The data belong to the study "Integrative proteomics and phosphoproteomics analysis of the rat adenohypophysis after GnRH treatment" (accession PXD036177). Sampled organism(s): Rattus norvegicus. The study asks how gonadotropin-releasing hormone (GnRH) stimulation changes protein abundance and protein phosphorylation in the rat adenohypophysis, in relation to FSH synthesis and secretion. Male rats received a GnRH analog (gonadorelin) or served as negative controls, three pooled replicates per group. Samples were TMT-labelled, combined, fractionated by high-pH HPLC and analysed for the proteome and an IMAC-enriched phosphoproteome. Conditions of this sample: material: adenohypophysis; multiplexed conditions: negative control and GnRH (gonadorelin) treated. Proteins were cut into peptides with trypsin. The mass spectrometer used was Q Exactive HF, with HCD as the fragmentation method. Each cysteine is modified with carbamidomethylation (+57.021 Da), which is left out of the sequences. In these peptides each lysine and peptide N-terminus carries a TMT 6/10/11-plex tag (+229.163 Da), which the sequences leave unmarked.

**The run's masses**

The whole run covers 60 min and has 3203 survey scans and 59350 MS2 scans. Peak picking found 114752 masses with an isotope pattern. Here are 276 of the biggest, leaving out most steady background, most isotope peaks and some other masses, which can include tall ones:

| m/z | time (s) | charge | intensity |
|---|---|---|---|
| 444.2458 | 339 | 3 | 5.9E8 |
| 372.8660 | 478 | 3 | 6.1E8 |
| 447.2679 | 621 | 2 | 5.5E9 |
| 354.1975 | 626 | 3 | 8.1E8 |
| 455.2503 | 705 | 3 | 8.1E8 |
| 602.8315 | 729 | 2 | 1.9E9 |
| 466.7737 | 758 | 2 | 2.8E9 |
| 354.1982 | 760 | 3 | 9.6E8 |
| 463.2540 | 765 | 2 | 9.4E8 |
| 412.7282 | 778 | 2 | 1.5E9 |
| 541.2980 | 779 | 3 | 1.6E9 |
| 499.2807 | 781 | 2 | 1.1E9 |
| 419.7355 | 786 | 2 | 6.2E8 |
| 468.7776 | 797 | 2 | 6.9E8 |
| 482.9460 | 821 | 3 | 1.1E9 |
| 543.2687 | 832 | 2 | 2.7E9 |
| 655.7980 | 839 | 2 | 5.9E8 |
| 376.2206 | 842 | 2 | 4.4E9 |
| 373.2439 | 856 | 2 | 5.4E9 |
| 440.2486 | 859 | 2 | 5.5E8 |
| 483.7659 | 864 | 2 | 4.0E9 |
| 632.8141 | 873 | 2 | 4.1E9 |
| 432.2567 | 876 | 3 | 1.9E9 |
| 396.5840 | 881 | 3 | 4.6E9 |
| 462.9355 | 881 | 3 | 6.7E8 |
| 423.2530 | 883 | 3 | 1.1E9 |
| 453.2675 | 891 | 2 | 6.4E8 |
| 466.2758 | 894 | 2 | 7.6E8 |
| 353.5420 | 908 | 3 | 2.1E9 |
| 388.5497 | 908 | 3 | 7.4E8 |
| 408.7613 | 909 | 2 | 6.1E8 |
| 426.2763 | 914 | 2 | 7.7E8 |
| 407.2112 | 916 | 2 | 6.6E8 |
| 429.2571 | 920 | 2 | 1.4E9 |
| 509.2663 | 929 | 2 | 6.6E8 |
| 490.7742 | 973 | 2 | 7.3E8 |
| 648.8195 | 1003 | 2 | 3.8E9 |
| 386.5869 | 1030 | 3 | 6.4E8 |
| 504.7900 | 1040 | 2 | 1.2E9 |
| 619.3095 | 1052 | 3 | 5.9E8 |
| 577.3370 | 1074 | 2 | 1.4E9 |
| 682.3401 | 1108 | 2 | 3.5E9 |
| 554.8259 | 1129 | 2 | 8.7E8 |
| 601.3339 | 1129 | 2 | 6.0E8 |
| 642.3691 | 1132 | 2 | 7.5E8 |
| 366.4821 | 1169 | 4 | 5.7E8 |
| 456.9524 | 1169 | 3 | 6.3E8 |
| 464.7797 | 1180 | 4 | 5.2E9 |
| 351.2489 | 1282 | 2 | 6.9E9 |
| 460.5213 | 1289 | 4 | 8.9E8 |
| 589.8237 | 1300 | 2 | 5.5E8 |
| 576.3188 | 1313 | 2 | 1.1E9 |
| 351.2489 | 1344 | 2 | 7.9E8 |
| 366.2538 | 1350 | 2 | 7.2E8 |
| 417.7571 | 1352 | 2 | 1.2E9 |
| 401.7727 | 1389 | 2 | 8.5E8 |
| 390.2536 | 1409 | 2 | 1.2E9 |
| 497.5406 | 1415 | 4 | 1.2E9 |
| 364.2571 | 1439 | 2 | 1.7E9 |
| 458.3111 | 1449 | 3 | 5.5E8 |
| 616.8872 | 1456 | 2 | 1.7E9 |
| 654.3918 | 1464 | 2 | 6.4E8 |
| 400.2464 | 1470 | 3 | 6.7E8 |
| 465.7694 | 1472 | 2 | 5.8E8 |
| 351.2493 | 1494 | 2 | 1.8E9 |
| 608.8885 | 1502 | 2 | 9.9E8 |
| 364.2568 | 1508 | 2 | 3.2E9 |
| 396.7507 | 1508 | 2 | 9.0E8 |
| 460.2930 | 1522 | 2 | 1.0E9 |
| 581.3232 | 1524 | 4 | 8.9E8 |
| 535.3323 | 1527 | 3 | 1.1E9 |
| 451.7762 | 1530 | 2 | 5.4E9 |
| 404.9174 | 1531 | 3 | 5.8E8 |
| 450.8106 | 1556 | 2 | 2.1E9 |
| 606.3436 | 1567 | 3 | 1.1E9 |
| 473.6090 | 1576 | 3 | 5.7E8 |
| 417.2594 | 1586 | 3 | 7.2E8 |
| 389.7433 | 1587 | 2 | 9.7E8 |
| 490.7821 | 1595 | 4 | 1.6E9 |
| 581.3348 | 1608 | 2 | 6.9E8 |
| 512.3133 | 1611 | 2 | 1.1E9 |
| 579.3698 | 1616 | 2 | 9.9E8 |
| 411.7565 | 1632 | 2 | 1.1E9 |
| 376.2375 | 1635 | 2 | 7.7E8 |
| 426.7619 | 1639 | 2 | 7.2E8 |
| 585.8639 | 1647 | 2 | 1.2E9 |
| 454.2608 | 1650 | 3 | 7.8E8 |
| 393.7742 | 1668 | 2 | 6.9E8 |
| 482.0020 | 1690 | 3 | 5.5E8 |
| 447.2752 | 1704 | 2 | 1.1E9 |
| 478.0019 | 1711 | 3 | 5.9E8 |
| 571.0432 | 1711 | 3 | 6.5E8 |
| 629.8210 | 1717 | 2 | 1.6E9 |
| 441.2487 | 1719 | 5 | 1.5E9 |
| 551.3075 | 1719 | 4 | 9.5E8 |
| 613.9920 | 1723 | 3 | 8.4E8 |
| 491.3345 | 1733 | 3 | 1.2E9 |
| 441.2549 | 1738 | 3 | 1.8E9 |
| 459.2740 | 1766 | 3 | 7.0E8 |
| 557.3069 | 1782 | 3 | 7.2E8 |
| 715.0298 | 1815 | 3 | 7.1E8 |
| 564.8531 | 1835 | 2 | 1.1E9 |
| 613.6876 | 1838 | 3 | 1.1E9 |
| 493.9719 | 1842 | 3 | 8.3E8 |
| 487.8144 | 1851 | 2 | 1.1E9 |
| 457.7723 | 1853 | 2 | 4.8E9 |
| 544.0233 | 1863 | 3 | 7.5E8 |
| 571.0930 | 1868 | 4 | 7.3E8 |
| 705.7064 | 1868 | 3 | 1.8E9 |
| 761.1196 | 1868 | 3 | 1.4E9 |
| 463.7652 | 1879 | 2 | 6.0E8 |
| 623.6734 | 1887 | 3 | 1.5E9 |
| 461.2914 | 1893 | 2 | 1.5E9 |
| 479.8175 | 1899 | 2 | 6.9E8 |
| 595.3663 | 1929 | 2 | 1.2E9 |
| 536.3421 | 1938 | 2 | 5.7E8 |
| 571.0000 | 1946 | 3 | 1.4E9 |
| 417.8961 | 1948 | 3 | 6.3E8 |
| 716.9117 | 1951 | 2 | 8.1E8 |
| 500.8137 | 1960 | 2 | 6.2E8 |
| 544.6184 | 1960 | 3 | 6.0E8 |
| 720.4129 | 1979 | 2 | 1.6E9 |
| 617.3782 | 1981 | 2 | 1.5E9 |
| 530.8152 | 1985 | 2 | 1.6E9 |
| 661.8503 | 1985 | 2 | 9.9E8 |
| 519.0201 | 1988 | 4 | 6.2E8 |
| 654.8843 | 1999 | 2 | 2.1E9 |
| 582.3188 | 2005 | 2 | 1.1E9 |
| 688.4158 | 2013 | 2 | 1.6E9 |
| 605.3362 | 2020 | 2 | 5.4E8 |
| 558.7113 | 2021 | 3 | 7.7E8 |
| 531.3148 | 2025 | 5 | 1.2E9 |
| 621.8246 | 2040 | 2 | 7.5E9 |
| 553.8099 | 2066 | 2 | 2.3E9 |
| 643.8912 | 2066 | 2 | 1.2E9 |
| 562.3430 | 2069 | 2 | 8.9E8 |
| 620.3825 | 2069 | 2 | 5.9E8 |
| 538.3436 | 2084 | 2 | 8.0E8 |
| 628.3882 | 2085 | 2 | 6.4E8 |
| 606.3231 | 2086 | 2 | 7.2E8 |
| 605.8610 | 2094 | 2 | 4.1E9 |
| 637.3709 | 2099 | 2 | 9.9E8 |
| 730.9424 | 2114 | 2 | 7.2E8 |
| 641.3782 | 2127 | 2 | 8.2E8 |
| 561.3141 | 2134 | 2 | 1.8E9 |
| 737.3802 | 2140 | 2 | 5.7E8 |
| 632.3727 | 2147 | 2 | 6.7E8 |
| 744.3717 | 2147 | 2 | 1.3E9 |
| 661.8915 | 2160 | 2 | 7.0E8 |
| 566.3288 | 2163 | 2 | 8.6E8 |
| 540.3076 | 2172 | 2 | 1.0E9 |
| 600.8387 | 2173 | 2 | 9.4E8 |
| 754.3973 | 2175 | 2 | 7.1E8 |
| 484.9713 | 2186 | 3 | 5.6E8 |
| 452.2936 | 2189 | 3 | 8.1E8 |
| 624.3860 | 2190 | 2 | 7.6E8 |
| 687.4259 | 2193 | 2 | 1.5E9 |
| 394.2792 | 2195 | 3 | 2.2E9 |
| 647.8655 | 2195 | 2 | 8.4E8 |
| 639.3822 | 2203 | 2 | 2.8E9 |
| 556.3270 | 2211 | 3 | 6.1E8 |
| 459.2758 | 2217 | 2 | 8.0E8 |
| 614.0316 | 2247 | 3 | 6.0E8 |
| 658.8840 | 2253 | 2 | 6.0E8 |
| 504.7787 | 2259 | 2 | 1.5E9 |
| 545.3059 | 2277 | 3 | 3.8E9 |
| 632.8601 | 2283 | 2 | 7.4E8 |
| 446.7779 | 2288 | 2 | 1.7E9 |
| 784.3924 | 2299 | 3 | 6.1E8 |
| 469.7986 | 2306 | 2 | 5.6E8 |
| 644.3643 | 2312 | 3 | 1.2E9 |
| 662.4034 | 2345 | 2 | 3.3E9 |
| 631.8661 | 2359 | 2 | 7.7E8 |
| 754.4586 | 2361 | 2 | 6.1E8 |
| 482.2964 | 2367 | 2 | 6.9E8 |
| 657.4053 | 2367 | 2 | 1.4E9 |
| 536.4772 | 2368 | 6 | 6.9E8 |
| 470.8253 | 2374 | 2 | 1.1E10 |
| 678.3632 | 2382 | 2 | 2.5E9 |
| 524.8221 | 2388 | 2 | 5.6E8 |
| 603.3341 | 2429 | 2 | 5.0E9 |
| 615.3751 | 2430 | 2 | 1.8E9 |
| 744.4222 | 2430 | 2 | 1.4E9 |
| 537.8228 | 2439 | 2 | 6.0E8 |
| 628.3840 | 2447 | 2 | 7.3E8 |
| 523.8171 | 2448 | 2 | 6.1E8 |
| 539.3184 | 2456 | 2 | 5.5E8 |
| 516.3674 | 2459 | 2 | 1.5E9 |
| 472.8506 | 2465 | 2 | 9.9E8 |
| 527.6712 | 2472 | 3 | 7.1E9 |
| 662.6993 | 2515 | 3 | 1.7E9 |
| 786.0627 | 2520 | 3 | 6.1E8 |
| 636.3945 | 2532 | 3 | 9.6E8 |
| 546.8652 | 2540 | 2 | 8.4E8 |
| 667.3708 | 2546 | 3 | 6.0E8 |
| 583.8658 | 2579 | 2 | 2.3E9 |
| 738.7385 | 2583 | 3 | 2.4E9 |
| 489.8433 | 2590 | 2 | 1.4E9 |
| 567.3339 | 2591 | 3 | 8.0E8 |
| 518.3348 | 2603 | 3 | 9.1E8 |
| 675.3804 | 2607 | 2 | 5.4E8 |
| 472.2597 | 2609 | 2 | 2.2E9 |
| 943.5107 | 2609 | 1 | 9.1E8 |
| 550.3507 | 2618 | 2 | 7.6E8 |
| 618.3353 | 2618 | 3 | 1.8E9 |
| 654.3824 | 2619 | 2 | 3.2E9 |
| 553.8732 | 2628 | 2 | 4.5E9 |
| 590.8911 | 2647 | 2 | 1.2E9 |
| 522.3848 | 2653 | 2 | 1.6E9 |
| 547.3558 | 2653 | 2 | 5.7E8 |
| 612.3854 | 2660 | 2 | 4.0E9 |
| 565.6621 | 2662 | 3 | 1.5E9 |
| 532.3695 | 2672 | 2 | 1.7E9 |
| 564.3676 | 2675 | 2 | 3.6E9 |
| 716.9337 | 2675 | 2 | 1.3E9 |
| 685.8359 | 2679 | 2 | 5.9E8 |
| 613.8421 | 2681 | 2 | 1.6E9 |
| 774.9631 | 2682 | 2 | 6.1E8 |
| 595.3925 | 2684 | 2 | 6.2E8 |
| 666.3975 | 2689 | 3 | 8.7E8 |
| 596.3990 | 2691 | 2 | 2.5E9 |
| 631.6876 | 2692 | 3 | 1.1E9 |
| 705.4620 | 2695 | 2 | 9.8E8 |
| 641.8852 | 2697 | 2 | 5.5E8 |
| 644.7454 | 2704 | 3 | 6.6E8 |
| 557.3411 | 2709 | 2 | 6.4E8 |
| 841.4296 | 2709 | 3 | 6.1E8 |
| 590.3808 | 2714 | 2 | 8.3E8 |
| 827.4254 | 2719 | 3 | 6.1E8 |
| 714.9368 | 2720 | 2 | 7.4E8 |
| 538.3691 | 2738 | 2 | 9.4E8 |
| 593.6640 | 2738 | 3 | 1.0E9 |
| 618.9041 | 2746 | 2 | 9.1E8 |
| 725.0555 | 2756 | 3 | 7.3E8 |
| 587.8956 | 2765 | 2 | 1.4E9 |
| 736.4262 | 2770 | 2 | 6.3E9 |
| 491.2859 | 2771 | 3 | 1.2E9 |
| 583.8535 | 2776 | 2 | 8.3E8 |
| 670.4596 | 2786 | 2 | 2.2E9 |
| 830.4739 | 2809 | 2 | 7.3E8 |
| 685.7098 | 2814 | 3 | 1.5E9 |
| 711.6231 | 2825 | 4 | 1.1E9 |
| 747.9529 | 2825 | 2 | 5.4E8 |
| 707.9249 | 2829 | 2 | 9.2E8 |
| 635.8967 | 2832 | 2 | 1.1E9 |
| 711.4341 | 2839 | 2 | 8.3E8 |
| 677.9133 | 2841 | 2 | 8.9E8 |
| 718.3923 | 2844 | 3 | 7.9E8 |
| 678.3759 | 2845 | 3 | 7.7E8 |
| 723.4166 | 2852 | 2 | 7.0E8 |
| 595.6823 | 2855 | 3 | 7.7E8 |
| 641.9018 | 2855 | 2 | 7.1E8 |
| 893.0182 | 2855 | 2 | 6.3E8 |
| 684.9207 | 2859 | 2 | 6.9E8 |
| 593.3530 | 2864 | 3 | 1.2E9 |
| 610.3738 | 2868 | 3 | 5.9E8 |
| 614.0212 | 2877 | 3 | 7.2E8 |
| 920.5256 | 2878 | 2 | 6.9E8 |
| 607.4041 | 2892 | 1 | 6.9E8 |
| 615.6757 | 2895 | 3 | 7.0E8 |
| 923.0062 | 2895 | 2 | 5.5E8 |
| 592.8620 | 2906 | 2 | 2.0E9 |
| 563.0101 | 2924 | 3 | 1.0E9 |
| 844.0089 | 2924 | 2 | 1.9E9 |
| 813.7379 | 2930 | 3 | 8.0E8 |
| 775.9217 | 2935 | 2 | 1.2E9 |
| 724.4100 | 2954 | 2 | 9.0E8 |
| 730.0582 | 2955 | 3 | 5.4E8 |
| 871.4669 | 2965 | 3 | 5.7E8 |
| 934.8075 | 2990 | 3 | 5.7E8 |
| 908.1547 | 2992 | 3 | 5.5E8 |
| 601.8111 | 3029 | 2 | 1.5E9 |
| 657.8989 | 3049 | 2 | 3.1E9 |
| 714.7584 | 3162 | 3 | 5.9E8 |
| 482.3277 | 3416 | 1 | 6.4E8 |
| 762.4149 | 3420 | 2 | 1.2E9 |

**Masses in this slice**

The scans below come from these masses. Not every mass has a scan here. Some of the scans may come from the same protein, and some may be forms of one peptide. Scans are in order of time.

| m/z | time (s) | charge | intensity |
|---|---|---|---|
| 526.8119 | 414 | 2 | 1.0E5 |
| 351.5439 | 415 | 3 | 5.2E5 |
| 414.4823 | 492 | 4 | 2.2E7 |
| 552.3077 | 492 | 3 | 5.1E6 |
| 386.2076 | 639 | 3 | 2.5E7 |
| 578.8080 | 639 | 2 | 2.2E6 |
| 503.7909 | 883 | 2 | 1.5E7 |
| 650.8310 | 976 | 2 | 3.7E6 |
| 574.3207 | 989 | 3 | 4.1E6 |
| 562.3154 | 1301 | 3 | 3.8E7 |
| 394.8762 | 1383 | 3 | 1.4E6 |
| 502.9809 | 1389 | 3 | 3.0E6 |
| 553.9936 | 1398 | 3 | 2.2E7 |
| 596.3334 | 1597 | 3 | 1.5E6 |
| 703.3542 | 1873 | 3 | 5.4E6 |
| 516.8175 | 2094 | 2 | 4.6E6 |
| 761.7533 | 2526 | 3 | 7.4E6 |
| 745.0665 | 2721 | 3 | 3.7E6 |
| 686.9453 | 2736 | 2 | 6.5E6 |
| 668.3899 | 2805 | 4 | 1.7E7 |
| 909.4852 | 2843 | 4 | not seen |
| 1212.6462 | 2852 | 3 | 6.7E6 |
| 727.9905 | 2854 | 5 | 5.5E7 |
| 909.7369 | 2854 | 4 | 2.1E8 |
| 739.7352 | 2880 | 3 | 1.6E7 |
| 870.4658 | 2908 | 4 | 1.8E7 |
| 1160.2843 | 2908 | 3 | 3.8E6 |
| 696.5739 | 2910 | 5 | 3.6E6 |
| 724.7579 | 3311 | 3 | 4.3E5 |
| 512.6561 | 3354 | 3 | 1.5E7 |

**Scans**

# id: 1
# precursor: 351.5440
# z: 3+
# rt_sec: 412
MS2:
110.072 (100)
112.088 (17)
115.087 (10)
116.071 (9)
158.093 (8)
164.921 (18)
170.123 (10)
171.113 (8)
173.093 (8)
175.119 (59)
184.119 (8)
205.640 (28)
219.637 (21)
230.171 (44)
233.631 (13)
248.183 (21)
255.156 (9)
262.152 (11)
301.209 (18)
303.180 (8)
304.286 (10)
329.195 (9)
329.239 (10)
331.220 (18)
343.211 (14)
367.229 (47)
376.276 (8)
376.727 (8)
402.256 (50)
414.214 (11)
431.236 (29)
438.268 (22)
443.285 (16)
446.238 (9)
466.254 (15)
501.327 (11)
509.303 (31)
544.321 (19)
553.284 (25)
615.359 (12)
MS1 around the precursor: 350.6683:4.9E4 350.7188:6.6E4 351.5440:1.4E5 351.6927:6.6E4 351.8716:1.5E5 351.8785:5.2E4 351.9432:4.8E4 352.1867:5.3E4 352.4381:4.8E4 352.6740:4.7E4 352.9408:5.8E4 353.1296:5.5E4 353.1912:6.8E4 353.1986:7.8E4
Annotation:
110.072 imm H
175.119 y1
367.229 b1
230.171 whole tag
509.303 b3
431.236 y3
438.268 b2
219.637 b2^2+
544.321 y4
112.088 imm R-NH3
615.359 y5
414.214 y3-NH3
255.156 b3^2+
158.093 y1-NH3
303.180 y2
184.119 b1^2+
Candidates, best first:
- HAAIQQR (99%)

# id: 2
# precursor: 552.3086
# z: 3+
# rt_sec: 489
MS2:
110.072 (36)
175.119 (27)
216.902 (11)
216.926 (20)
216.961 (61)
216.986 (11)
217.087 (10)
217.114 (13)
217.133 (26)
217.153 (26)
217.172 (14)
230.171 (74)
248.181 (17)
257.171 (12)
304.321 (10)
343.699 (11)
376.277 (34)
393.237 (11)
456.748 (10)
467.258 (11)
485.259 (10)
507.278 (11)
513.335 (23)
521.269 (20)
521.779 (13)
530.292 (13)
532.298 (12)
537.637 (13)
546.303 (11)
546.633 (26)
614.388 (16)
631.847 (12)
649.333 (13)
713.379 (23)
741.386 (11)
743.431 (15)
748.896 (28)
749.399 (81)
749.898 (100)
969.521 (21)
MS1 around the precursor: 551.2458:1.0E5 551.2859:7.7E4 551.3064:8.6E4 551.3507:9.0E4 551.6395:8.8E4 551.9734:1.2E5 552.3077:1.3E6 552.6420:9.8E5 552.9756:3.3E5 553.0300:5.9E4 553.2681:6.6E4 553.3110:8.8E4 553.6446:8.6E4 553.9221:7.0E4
Annotation:
230.171 whole tag
110.072 imm H
376.277 y1
546.633 precursor-NH3^3+
513.335 y2
969.521 y6
521.269 b6^2+
614.388 y3
743.431 y4
530.292 b2
257.171 y2^2+
631.847 y8^2+
393.237 b1
546.303 precursor-H2O^3+
343.699 b3^2+
485.259 y6^2+
456.748 b5^2+
Candidates, best first:
- YHRPEETHK (99%)

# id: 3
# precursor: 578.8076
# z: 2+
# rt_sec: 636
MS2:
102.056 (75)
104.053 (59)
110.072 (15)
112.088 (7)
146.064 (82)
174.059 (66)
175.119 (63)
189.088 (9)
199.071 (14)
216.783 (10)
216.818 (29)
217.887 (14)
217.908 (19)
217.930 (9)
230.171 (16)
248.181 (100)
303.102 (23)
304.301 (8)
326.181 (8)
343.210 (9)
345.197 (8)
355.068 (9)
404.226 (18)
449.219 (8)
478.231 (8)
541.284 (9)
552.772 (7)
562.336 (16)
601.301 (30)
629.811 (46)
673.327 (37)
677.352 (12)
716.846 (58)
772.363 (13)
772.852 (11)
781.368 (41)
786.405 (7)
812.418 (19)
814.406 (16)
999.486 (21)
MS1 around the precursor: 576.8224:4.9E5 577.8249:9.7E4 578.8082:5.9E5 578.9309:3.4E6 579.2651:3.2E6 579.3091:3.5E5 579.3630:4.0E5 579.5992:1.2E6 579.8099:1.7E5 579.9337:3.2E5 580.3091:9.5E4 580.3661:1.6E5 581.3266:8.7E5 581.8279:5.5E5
Annotation:
175.119 y1
812.418 y7
230.171 whole tag
814.406 b5
110.072 imm H
677.352 b4
343.210 y3
326.181 y3-NH3
345.197 b1
112.088 imm R-NH3
Candidates, best first:
- DGFQHPAR (90%)

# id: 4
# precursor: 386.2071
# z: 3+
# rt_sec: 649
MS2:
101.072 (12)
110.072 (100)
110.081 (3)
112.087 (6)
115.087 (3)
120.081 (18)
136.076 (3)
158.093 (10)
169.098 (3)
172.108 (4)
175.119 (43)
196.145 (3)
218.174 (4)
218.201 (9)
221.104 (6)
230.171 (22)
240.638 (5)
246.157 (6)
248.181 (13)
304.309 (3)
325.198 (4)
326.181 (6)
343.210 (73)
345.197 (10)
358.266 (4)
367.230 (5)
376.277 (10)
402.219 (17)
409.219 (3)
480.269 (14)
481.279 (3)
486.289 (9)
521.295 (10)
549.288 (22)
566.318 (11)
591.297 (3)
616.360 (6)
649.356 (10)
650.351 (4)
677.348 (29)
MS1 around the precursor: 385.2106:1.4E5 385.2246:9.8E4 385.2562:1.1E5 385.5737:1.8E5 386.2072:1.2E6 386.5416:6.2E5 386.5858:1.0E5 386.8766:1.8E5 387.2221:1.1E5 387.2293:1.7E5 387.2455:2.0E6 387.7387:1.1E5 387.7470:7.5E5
The same neutral mass as scan 3, at another charge and at about the same time. The peaks in common include scan 3's b1, b4, y1 and y3.
Annotation:
110.072 imm H
343.210 y3
175.119 y1
677.348 b4
230.171 whole tag
549.288 b3
120.081 imm F
402.219 b2
480.269 y4
101.072 imm Q
649.356 a4
345.197 b1
158.093 y1-NH3
521.295 a3
326.181 y3-NH3
112.087 imm R-NH3
246.157 y2
240.638 y4^2+
172.108 y3^2+
325.198 y3-H2O
169.098 internal-PA
591.297 y5-NH3
Candidates, best first:
- DGFQHPAR (99%)

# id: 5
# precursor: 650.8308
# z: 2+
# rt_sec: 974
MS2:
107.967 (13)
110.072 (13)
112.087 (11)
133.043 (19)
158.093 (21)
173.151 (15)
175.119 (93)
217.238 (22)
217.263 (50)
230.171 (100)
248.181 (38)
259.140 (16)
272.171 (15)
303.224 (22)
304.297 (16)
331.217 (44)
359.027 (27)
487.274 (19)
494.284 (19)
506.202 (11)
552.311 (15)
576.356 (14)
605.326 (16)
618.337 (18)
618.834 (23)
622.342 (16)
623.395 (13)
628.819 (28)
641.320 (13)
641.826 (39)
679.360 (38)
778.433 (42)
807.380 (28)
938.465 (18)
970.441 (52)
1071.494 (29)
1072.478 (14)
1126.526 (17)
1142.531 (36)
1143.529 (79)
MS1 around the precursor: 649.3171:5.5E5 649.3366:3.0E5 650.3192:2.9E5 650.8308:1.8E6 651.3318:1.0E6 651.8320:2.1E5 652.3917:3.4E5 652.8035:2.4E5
Annotation:
230.171 whole tag
175.119 y1
970.441 y9
331.217 b1
778.433 b6
641.826 precursor-H2O^2+
679.360 b5
807.380 y8
303.224 a1
158.093 y1-NH3
494.284 b2
133.043 imm C(cam)
938.465 b7
1126.526 b9
622.342 b4
259.140 y2-NH3
506.202 y4-NH3
112.087 imm R-NH3
Candidates, best first:
- TYGAGVCSTR (99%)

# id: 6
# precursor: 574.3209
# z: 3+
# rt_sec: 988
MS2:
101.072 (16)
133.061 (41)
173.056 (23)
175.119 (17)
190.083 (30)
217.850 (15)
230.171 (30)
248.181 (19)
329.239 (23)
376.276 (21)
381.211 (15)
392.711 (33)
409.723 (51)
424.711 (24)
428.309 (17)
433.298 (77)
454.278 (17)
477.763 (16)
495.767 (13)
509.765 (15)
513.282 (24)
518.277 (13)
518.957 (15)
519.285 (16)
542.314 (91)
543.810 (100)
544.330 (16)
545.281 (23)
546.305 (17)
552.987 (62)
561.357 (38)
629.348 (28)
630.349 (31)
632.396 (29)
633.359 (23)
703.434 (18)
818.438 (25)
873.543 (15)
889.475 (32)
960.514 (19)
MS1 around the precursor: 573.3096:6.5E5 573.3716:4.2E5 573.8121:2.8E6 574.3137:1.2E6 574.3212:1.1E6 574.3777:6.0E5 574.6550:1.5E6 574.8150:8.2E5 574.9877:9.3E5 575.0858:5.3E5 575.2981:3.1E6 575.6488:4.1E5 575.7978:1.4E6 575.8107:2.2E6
Annotation:
433.298 y2
552.987 precursor-CH4SO^3+
561.357 y3
230.171 whole tag
632.396 y4
424.711 b5^2+
545.281 b8^2+
376.276 y1
703.434 y5
101.072 imm Q
544.330 y3-NH3
509.765 b7^2+
873.543 y7
Candidates, best first:
- RAEM(ox)N(deam)GLAAQGK (95%)

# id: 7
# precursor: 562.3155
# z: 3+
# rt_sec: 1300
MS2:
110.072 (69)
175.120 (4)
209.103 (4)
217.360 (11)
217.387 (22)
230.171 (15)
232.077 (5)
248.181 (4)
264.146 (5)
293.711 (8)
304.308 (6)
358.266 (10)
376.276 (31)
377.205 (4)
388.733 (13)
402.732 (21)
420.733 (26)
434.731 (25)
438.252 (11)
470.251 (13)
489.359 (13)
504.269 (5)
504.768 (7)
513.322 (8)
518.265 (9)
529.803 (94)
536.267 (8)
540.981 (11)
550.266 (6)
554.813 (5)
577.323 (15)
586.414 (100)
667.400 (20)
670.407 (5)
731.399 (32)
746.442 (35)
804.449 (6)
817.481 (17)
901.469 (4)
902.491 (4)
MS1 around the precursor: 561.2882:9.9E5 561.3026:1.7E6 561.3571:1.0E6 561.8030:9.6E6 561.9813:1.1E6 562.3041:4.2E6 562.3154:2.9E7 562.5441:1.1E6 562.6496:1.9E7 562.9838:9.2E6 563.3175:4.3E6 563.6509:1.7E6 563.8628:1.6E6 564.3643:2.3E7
Annotation:
586.414 y3
110.072 imm H
746.442 y4
731.399 b5
376.276 y1
434.731 b6^2+
667.400 b5-CH4SO
817.481 y5
230.171 whole tag
577.323 b3
489.359 y2
470.251 b7^2+
540.981 precursor-CH4SO^3+
358.266 y1-H2O
293.711 y3^2+
513.322 b3-CH4SO
550.266 b8^2+
554.813 y8^2+
232.077 internal-AC
377.205 b1
209.103 internal-HA
Candidates, best first:
- M(ox)VTPGHACPIK (99%)

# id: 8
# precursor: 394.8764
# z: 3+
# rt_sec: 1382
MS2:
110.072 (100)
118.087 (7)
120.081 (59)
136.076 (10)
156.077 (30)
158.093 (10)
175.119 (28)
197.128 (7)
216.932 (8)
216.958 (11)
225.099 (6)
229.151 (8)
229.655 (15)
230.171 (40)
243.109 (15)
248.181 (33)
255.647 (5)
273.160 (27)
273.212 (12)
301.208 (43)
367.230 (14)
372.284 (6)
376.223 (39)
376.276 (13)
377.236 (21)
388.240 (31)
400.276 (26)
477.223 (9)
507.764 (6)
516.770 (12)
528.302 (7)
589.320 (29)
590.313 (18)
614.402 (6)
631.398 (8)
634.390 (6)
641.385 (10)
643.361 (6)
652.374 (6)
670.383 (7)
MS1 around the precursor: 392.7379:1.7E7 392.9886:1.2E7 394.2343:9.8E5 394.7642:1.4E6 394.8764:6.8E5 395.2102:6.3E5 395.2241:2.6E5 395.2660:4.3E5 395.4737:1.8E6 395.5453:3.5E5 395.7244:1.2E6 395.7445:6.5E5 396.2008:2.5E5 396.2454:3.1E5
Annotation: none
Candidates, best first: unidentified

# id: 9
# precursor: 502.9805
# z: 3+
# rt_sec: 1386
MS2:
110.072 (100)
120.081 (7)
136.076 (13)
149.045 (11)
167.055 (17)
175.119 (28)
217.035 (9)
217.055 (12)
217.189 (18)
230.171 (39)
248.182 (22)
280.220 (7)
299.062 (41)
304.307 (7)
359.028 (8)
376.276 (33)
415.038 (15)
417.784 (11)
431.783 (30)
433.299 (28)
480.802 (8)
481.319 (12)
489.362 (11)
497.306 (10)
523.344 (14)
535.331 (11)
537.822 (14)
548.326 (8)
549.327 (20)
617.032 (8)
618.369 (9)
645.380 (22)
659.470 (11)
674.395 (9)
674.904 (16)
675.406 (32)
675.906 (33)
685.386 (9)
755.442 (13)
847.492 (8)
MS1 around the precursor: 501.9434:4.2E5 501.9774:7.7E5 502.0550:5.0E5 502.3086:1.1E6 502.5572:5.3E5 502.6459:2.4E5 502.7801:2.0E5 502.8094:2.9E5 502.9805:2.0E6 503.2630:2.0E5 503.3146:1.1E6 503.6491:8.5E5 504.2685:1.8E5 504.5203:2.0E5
Annotation:
230.171 whole tag
376.276 y1
431.783 b3^2+
433.299 y2
645.380 y4
537.822 b5^2+
497.306 precursor-NH3^3+
548.326 y3
120.081 imm F
Candidates, best first:
- KFQPDGK (98%)

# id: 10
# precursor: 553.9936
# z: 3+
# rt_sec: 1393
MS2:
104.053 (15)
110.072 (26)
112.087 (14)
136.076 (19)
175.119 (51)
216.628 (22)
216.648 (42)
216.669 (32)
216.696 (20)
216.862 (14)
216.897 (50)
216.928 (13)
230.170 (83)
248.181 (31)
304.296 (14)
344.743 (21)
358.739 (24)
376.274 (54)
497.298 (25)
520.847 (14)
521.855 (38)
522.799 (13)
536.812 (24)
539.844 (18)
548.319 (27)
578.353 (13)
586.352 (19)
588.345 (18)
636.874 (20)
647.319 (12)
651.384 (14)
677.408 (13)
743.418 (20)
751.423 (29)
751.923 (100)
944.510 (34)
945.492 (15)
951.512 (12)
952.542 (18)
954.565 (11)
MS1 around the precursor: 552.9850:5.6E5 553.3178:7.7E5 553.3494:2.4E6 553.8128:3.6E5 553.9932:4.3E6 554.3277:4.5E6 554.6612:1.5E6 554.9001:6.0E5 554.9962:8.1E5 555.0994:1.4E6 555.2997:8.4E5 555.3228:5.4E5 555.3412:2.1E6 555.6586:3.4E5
Annotation:
230.170 whole tag
175.119 y1
944.510 y8
548.319 precursor-NH3^3+
536.812 b5^2+
358.739 b2^2+
636.874 b7^2+
743.418 b9^2+
586.352 b6^2+
588.345 y5
104.053 imm M
651.384 y9^2+
112.087 imm R-NH3
677.408 b8-H2O^2+
Candidates, best first:
- EKPQMVTVNR (99%)

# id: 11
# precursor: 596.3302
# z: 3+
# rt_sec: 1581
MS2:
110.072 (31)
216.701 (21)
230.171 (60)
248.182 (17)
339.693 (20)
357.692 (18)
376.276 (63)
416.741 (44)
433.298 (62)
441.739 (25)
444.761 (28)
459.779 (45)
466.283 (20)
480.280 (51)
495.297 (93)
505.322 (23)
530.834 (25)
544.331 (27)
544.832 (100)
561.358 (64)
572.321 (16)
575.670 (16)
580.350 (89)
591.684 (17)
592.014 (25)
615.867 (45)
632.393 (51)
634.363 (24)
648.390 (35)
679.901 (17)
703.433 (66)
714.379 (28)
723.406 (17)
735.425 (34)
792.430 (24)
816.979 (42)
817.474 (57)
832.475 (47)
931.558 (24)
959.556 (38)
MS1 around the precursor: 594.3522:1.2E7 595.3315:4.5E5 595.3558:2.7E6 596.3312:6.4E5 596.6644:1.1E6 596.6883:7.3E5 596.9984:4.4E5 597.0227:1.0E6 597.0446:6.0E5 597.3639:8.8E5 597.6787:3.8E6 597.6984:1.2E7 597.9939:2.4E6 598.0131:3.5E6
Annotation:
376.276 y1
230.171 whole tag
110.072 imm H
714.379 b4
441.739 b6^2+
634.363 y3
792.430 y5
505.322 y2
357.692 b4^2+
Candidates, best first:
- PHSYPALSAEQ(deam)K (99%)

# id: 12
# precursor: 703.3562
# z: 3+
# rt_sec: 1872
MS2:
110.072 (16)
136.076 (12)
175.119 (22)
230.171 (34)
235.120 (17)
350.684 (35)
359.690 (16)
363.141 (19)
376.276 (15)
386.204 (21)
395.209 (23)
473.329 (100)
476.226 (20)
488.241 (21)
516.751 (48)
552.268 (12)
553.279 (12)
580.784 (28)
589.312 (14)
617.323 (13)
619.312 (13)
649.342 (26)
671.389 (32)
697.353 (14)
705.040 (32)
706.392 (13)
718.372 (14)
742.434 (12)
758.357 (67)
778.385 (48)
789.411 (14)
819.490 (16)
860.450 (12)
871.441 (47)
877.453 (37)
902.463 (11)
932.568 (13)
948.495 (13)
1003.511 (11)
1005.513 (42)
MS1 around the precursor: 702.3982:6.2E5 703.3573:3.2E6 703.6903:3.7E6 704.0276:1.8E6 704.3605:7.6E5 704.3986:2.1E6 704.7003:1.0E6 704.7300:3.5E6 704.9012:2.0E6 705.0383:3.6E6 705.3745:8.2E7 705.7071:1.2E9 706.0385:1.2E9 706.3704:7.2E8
Annotation:
516.751 b8^2+
778.385 y7
1005.513 y10
877.453 y8
350.684 b4-H2O^2+
230.171 whole tag
580.784 b10^2+
649.342 y6
395.209 b5^2+
175.119 y1
488.241 b7^2+
386.204 b5-H2O^2+
359.690 b4^2+
110.072 imm H
789.411 b5
697.353 precursor-H2O^3+
718.372 b4
617.323 b3
948.495 y9
552.268 b9^2+
136.076 imm Y
860.450 b6
Candidates, best first:
- HSYTAADGAGAVENFAAAR (90%)

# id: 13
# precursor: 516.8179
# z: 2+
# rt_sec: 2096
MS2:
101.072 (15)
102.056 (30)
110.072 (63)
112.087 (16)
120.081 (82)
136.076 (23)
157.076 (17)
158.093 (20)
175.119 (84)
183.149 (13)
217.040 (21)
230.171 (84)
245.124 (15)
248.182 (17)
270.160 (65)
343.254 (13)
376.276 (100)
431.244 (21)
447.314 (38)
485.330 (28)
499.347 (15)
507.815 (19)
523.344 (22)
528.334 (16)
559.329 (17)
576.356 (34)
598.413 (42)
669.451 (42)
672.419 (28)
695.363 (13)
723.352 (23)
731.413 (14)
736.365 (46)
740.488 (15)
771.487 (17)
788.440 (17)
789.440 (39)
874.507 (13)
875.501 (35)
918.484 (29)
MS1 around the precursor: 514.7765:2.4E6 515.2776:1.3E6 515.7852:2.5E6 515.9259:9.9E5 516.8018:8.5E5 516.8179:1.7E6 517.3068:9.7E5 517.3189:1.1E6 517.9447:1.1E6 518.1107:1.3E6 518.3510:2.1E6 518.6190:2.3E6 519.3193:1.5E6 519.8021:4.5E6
Annotation:
175.119 y1
230.171 whole tag
102.056 imm E
672.419 b4
158.093 y1-NH3
507.815 precursor-H2O^2+
559.329 b3
771.487 b5
112.087 imm R-NH3
245.124 y2-NH3
343.254 b1
Candidates, best first:
- LESLVSR (75%)

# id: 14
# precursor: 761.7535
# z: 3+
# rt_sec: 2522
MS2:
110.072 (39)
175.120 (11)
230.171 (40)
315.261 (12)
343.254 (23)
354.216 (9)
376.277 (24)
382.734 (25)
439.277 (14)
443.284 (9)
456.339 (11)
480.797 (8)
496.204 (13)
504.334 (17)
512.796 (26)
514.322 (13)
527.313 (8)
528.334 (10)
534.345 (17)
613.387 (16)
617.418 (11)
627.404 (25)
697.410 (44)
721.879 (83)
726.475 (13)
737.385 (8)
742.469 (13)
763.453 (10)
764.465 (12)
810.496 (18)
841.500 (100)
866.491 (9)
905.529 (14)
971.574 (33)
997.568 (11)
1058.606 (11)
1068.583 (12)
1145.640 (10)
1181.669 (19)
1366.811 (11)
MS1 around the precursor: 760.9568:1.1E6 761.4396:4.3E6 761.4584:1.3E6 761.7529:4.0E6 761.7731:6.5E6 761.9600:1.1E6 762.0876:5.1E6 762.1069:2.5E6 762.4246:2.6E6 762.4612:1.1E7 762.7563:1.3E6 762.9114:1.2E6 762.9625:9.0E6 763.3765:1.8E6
Annotation:
841.500 b6
721.879 y11^2+
697.410 y4
230.171 whole tag
110.072 imm H
376.277 y1
810.496 y5
534.345 y3
613.387 b4
496.204 internal-PPDAD
514.322 b3
726.475 b5
443.284 b2
737.385 b12^2+
Candidates, best first:
- NVAVLDPPDADHLYSAK (99%)
Looks chimeric with: ANIVHLM(ox)LSSPEQIQK, 3+, precursor 761.44. Ions: y2 504.334, b3 528.334, y3 617.418, b4 627.404, b5 764.465, y6 971.574, y7 1058.606, y8 1145.640

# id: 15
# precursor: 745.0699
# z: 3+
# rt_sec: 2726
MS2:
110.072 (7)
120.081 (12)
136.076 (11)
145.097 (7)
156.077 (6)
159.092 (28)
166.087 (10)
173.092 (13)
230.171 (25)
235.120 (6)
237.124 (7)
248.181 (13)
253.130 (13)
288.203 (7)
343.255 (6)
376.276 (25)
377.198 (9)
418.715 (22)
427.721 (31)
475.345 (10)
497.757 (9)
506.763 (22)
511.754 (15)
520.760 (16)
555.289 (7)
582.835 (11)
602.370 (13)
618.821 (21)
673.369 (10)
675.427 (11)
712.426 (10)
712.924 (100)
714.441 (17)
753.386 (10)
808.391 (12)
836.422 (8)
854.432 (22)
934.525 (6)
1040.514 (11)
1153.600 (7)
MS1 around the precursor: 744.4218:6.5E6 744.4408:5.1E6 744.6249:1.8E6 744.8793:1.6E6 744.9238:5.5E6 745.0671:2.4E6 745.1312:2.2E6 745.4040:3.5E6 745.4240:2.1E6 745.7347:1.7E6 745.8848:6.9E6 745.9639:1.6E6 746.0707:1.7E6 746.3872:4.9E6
Annotation:
376.276 y1
230.171 whole tag
808.391 b5
475.345 y2
934.525 y6
Candidates, best first:
- ALSM(ox)CPPSPLGCELVK (90%)

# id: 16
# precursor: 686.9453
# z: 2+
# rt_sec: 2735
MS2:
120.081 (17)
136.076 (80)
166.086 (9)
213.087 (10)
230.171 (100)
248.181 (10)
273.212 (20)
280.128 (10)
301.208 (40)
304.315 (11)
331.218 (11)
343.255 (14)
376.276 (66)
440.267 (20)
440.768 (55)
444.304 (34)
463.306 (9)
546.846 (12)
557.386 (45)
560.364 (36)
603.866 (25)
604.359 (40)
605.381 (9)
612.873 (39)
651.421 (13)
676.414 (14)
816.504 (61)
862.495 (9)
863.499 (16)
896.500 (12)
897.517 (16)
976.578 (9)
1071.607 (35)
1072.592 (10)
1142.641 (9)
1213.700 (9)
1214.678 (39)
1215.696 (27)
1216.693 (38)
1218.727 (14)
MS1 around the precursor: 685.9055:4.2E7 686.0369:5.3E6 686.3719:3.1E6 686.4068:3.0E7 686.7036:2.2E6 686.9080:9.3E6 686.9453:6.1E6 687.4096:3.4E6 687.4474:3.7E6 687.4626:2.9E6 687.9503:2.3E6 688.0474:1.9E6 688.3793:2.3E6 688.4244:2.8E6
Annotation:
230.171 whole tag
376.276 y1
816.504 y5
557.386 b3
444.304 b2
331.218 b1
Candidates, best first:
- TLIPTLEK (90%)

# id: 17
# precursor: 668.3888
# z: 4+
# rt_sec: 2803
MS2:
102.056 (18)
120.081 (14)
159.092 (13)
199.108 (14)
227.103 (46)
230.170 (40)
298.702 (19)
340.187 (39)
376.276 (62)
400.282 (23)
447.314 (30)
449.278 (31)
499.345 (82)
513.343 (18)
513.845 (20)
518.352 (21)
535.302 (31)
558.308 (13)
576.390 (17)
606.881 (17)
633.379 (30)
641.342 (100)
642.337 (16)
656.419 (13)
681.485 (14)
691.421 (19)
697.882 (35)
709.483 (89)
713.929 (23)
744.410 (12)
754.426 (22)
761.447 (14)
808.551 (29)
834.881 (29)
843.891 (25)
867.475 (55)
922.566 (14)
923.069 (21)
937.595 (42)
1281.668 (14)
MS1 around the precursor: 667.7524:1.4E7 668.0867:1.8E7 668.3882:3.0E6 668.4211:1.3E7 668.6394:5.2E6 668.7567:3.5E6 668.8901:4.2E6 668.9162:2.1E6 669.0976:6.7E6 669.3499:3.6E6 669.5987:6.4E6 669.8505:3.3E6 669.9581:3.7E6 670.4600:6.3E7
Annotation:
641.342 y9^2+
709.483 b5
499.345 b3
867.475 y13^2+
227.103 internal-EP
937.595 b7
230.170 whole tag
340.187 internal-PEI
697.882 y10^2+
449.278 y5^2+
535.302 y7^2+
808.551 b6
754.426 y11^2+
102.056 imm E
1281.668 y9
199.108 internal-EP-CO
681.485 a5
Candidates, best first:
- GIVPIVEPEILPDGDHDLKR (99%)

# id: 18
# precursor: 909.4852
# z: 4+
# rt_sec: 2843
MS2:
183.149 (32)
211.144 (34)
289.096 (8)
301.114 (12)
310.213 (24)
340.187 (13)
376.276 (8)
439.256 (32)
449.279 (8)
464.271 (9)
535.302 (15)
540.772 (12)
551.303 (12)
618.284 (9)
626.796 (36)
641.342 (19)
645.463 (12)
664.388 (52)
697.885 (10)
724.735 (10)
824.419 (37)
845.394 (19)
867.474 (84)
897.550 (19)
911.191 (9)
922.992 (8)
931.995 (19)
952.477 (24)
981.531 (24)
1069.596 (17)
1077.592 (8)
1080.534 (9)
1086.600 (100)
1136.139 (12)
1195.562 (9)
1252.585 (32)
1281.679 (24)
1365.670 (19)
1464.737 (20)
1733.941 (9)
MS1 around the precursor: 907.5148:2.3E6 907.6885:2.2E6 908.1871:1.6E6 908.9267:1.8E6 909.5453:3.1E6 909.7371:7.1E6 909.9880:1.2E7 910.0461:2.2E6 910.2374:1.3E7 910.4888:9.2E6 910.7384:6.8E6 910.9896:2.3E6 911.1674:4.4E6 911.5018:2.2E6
Relative to scan 17, the neutral mass is about 964.39 Da heavier. Shared peaks include scan 17's y5^2+, y7^2+, y9, y9^2+, y10^2+ and y13^2+.
Annotation:
1086.600 y17^2+
867.474 y13^2+
664.388 b4
824.419 b5
211.144 internal-PI
183.149 internal-PI-CO
439.256 internal-PIVE
952.477 b6
310.213 internal-IVP
981.531 y15^2+
1281.679 y9
897.550 y5
641.342 y9^2+
931.995 y14^2+
1069.596 y7
535.302 y7^2+
340.187 internal-PEI
551.303 b3
1136.139 y18^2+
645.463 y3
724.735 y17^3+
697.885 y10^2+
1080.534 b7
464.271 b2
1733.941 y13
289.096 internal-CQ
922.992 y14-H2O^2+
449.279 y5^2+
1077.592 y17-H2O^2+
Candidates, best first:
- YASICQQNGIVPIVEPEILPDGDHDLKR (90%)

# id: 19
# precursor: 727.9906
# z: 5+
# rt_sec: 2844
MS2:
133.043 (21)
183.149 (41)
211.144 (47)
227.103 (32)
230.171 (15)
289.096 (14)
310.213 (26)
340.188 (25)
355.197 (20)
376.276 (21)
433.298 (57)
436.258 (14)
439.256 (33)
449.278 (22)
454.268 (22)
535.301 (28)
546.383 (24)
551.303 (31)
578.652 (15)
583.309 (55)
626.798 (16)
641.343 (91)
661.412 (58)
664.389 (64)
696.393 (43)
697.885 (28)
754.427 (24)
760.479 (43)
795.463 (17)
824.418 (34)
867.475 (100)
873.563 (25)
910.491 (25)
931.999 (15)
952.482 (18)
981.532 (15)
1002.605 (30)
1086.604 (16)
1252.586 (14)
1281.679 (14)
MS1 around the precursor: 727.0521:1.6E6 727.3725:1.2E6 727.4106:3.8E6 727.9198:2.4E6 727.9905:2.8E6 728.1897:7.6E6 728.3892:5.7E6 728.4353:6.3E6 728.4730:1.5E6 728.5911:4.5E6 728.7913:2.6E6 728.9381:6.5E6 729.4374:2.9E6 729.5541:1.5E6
Against scan 18, the neutral mass is about 1.00 Da heavier. Recurring here: that scan's y7^2+, y9, y9^2+, y10^2+, y13^2+, y14^2+, y15^2+ and y17^2+.
Annotation:
867.475 y13^2+
641.343 y9^2+
664.389 b4
211.144 internal-PI
183.149 internal-PI-CO
824.418 b5
439.256 internal-PIVE
227.103 internal-EP
551.303 b3
697.885 y10^2+
535.301 y7^2+
310.213 internal-IVP
340.188 internal-PEI
754.427 y11^2+
449.278 y5^2+
133.043 imm C(cam)
952.482 b6
1086.604 y17^2+
230.171 whole tag
981.532 y15^2+
931.999 y14^2+
578.652 y13^3+
1281.679 y9
1252.586 b9
289.096 internal-CQ
Candidates, best first:
- YASICQQN(deam)GIVPIVEPEILPDGDHDLKR (90%)
- YASICQQ(deam)NGIVPIVEPEILPDGDHDLKR (5%)
These differ only in where the modification sits.

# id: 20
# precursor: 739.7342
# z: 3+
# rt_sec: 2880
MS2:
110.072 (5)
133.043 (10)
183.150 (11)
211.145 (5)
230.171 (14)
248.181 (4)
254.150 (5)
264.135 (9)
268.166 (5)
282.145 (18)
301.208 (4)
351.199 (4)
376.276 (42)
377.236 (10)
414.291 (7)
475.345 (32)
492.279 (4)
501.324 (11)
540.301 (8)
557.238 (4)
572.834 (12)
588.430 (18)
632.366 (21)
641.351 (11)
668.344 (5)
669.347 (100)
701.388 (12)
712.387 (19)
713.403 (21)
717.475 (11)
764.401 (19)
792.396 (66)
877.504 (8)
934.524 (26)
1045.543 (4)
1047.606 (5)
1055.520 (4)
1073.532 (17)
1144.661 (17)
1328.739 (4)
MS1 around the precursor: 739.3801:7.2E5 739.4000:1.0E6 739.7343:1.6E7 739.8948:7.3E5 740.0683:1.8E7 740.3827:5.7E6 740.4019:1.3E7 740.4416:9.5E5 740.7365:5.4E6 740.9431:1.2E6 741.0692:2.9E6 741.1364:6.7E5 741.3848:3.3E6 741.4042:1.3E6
Relative to scan 15, the neutral mass is about 16.01 Da lighter. Recurring here: that scan's y1, y2 and y6. Moved by the same mass: scan 15's b5 to 792.396.
Annotation:
792.396 b5
376.276 y1
475.345 y2
934.524 y6
632.366 b4
713.403 y11^2+
764.401 a5
588.430 y3
282.145 internal-PPS
1144.661 y8
1073.532 b8
230.171 whole tag
572.834 y8^2+
183.150 internal-PL-CO
717.475 y4
501.324 b3
133.043 imm C(cam)
264.135 internal-PPS-H2O
877.504 y5
414.291 b2
211.145 internal-PL
268.166 internal-PLG
1047.606 y7
1055.520 b8-H2O
1045.543 a8
557.238 internal-PLGCE
1328.739 y10
301.208 b1
492.279 internal-PPSPL
Candidates, best first:
- ALSMCPPSPLGCELVK (99%)

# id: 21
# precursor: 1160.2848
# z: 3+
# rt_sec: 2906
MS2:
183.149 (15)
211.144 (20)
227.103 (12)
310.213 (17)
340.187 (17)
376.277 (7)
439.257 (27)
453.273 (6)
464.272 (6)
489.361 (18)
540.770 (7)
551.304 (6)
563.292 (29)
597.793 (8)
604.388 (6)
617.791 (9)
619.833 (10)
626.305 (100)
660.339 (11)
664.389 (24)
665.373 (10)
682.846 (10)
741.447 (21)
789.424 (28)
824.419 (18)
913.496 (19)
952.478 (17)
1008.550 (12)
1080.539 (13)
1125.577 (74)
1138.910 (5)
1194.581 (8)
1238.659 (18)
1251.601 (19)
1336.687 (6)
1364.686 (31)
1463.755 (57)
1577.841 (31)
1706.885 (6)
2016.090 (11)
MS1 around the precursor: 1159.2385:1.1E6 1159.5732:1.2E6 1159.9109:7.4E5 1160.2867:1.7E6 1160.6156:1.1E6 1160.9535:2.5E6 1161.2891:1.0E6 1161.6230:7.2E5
Relative to scan 18, the neutral mass is about 156.08 Da lighter. Recurring here: scan 18's b2, b3, b4, b5, b6 and b7. Moved by the same mass, divided by the ion's charge: scan 18's y9 to 1125.577 (y8 here), y9^2+ to 563.292 (y8^2+ here), y10^2+ to 619.833 (y9^2+ here), y13 to 1577.841 (y12 here), y13^2+ to 789.424 (y12^2+ here).
Annotation:
1125.577 y8
1463.755 b11
1364.686 b10
1577.841 y12
563.292 y8^2+
789.424 y12^2+
439.257 internal-PIVE
664.389 b4
741.447 y4
211.144 internal-PI
913.496 y6
1251.601 b9
489.361 y2
824.419 b5
1238.659 y9
310.213 internal-IVP
952.478 b6
340.187 internal-PEI
183.149 internal-PI-CO
1080.539 b7
1008.550 y16^2+
227.103 internal-EP
2016.090 y16
619.833 y9^2+
1194.581 b8
376.277 y1
1706.885 y13
453.273 internal-PEIL
464.272 b2
551.304 b3
1336.687 a10
604.388 y3
Candidates, best first:
- YASICQQNGIVPIVEPEILPDGDHDLK (99%)

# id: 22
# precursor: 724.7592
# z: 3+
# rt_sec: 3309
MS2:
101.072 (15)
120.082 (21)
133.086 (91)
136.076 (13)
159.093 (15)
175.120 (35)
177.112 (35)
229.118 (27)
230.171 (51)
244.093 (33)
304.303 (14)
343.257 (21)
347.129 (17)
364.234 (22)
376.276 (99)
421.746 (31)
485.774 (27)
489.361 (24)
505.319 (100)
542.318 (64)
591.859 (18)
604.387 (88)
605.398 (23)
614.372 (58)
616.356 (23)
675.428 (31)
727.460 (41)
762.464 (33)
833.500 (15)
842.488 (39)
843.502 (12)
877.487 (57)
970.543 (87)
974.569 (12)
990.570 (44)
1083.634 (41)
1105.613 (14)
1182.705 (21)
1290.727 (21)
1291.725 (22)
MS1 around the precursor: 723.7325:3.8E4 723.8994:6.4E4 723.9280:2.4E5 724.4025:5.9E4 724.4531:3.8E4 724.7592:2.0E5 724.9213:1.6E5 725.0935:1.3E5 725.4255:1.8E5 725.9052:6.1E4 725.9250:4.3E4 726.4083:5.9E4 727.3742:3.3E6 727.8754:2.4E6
Annotation:
505.319 y2
376.276 y1
604.387 y3
970.543 b7
614.372 b4
877.487 y6
230.171 whole tag
990.570 y7
1083.634 b8
727.460 b5
842.488 b6
244.093 internal-DQ
762.464 y5
675.428 y4
229.118 internal-LD
1182.705 b9
343.257 b1
101.072 imm Q
Candidates, best first:
- LAAELDQLVIDSAVEK (99%)

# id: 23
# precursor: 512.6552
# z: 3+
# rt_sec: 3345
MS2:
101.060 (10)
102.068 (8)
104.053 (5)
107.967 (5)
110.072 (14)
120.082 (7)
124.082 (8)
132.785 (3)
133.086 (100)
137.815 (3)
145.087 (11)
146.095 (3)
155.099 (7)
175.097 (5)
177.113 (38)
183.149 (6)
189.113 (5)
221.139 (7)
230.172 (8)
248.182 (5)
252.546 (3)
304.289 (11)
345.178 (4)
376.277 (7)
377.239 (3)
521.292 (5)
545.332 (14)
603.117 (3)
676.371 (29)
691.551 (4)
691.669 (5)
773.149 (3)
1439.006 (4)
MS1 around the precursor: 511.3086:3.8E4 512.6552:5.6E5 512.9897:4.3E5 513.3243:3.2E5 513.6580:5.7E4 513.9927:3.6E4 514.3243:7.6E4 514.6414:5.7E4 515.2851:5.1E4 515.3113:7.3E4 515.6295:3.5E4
Annotation: none
Candidates, best first: unassigned

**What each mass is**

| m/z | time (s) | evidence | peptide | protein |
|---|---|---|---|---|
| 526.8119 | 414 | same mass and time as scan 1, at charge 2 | HAAIQQR | Acap3 |
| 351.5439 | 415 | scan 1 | HAAIQQR | Acap3 |
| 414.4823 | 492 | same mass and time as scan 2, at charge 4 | YHRPEETHK | Ccar1 |
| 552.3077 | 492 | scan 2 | YHRPEETHK | Ccar1 |
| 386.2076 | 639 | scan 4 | DGFQHPAR | Ccar1 |
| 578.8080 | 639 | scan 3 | DGFQHPAR | Ccar1 |
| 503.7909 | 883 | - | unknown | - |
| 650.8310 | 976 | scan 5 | TYGAGVCSTR | Sptlc2 |
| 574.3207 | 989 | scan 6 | RAEM(ox)N(deam)GLAAQGK | Aldoc |
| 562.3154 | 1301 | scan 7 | M(ox)VTPGHACPIK | Aldoc |
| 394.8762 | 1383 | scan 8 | unknown | - |
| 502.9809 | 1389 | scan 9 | KFQPDGK | Pum3 |
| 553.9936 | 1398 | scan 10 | EKPQMVTVNR | Ccar1 |
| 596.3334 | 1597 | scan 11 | PHSYPALSAEQ(deam)K | Aldoc |
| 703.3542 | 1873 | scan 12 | HSYTAADGAGAVENFAAAR | Fam83h |
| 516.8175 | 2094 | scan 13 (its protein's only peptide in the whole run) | LESLVSR (uncertain) | Ccdc82, if the peptide is right (rests on one peptide) |
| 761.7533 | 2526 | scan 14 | NVAVLDPPDADHLYSAK | Ccar1 |
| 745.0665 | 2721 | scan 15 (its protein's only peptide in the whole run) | ALSM(ox)CPPSPLGCELVK | Igfbp5 (rests on one peptide) |
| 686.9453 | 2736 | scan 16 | TLIPTLEK | Pum3 |
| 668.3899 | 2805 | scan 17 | GIVPIVEPEILPDGDHDLKR | Aldoc (or a close relative) |
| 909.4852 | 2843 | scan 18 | YASICQQNGIVPIVEPEILPDGDHDLKR | Aldoc (or a close relative) |
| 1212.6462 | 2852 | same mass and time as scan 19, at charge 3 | YASICQQN(deam)GIVPIVEPEILPDGDHDLKR (site uncertain) | Aldoc (or a close relative) |
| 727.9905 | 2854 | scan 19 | YASICQQN(deam)GIVPIVEPEILPDGDHDLKR (site uncertain) | Aldoc (or a close relative) |
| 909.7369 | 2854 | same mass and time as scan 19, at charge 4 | YASICQQN(deam)GIVPIVEPEILPDGDHDLKR (site uncertain) | Aldoc (or a close relative) |
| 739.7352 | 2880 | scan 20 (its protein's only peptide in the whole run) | ALSMCPPSPLGCELVK | Igfbp5 (rests on one peptide) |
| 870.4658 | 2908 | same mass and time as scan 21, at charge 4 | YASICQQNGIVPIVEPEILPDGDHDLK | Aldoc (or a close relative) |
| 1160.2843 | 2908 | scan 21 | YASICQQNGIVPIVEPEILPDGDHDLK | Aldoc (or a close relative) |
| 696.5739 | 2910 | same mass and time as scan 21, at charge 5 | YASICQQNGIVPIVEPEILPDGDHDLK | Aldoc (or a close relative) |
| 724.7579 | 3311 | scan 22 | LAAELDQLVIDSAVEK | Acap3 |
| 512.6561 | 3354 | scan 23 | unknown | - |

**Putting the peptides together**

- Scans 1 and 22: 2 peptides of Arf-GAP with coiled-coil, ANK repeat and PH domain-containing protein (Acap3, A0A8I6A5L6). These scans cover residues 218-233 and 240-246 of its 910 residues.
- Scans 2, 3, 4, 10 and 14: 4 peptides of Cell division cycle and apoptosis regulator protein 1 (Ccar1, D4A2P1). These scans cover residues 429-445, 473-480, 547-555 and 920-929 of its 1157 residues.
- Scans 6, 7, 11, 17, 18, 19 and 21: 6 peptides of Fructose-bisphosphate aldolase C (Aldoc, P09117). These scans cover residues 2-13, 174-201, 233-243 and 331-342 of its 363 residues. 3 of the peptides could also come from a close relative.
- Scans 9 and 16: 2 peptides of Pumilio homolog 3 (Pum3, Q562C7). These scans cover residues 92-98 and 623-630 of its 647 residues.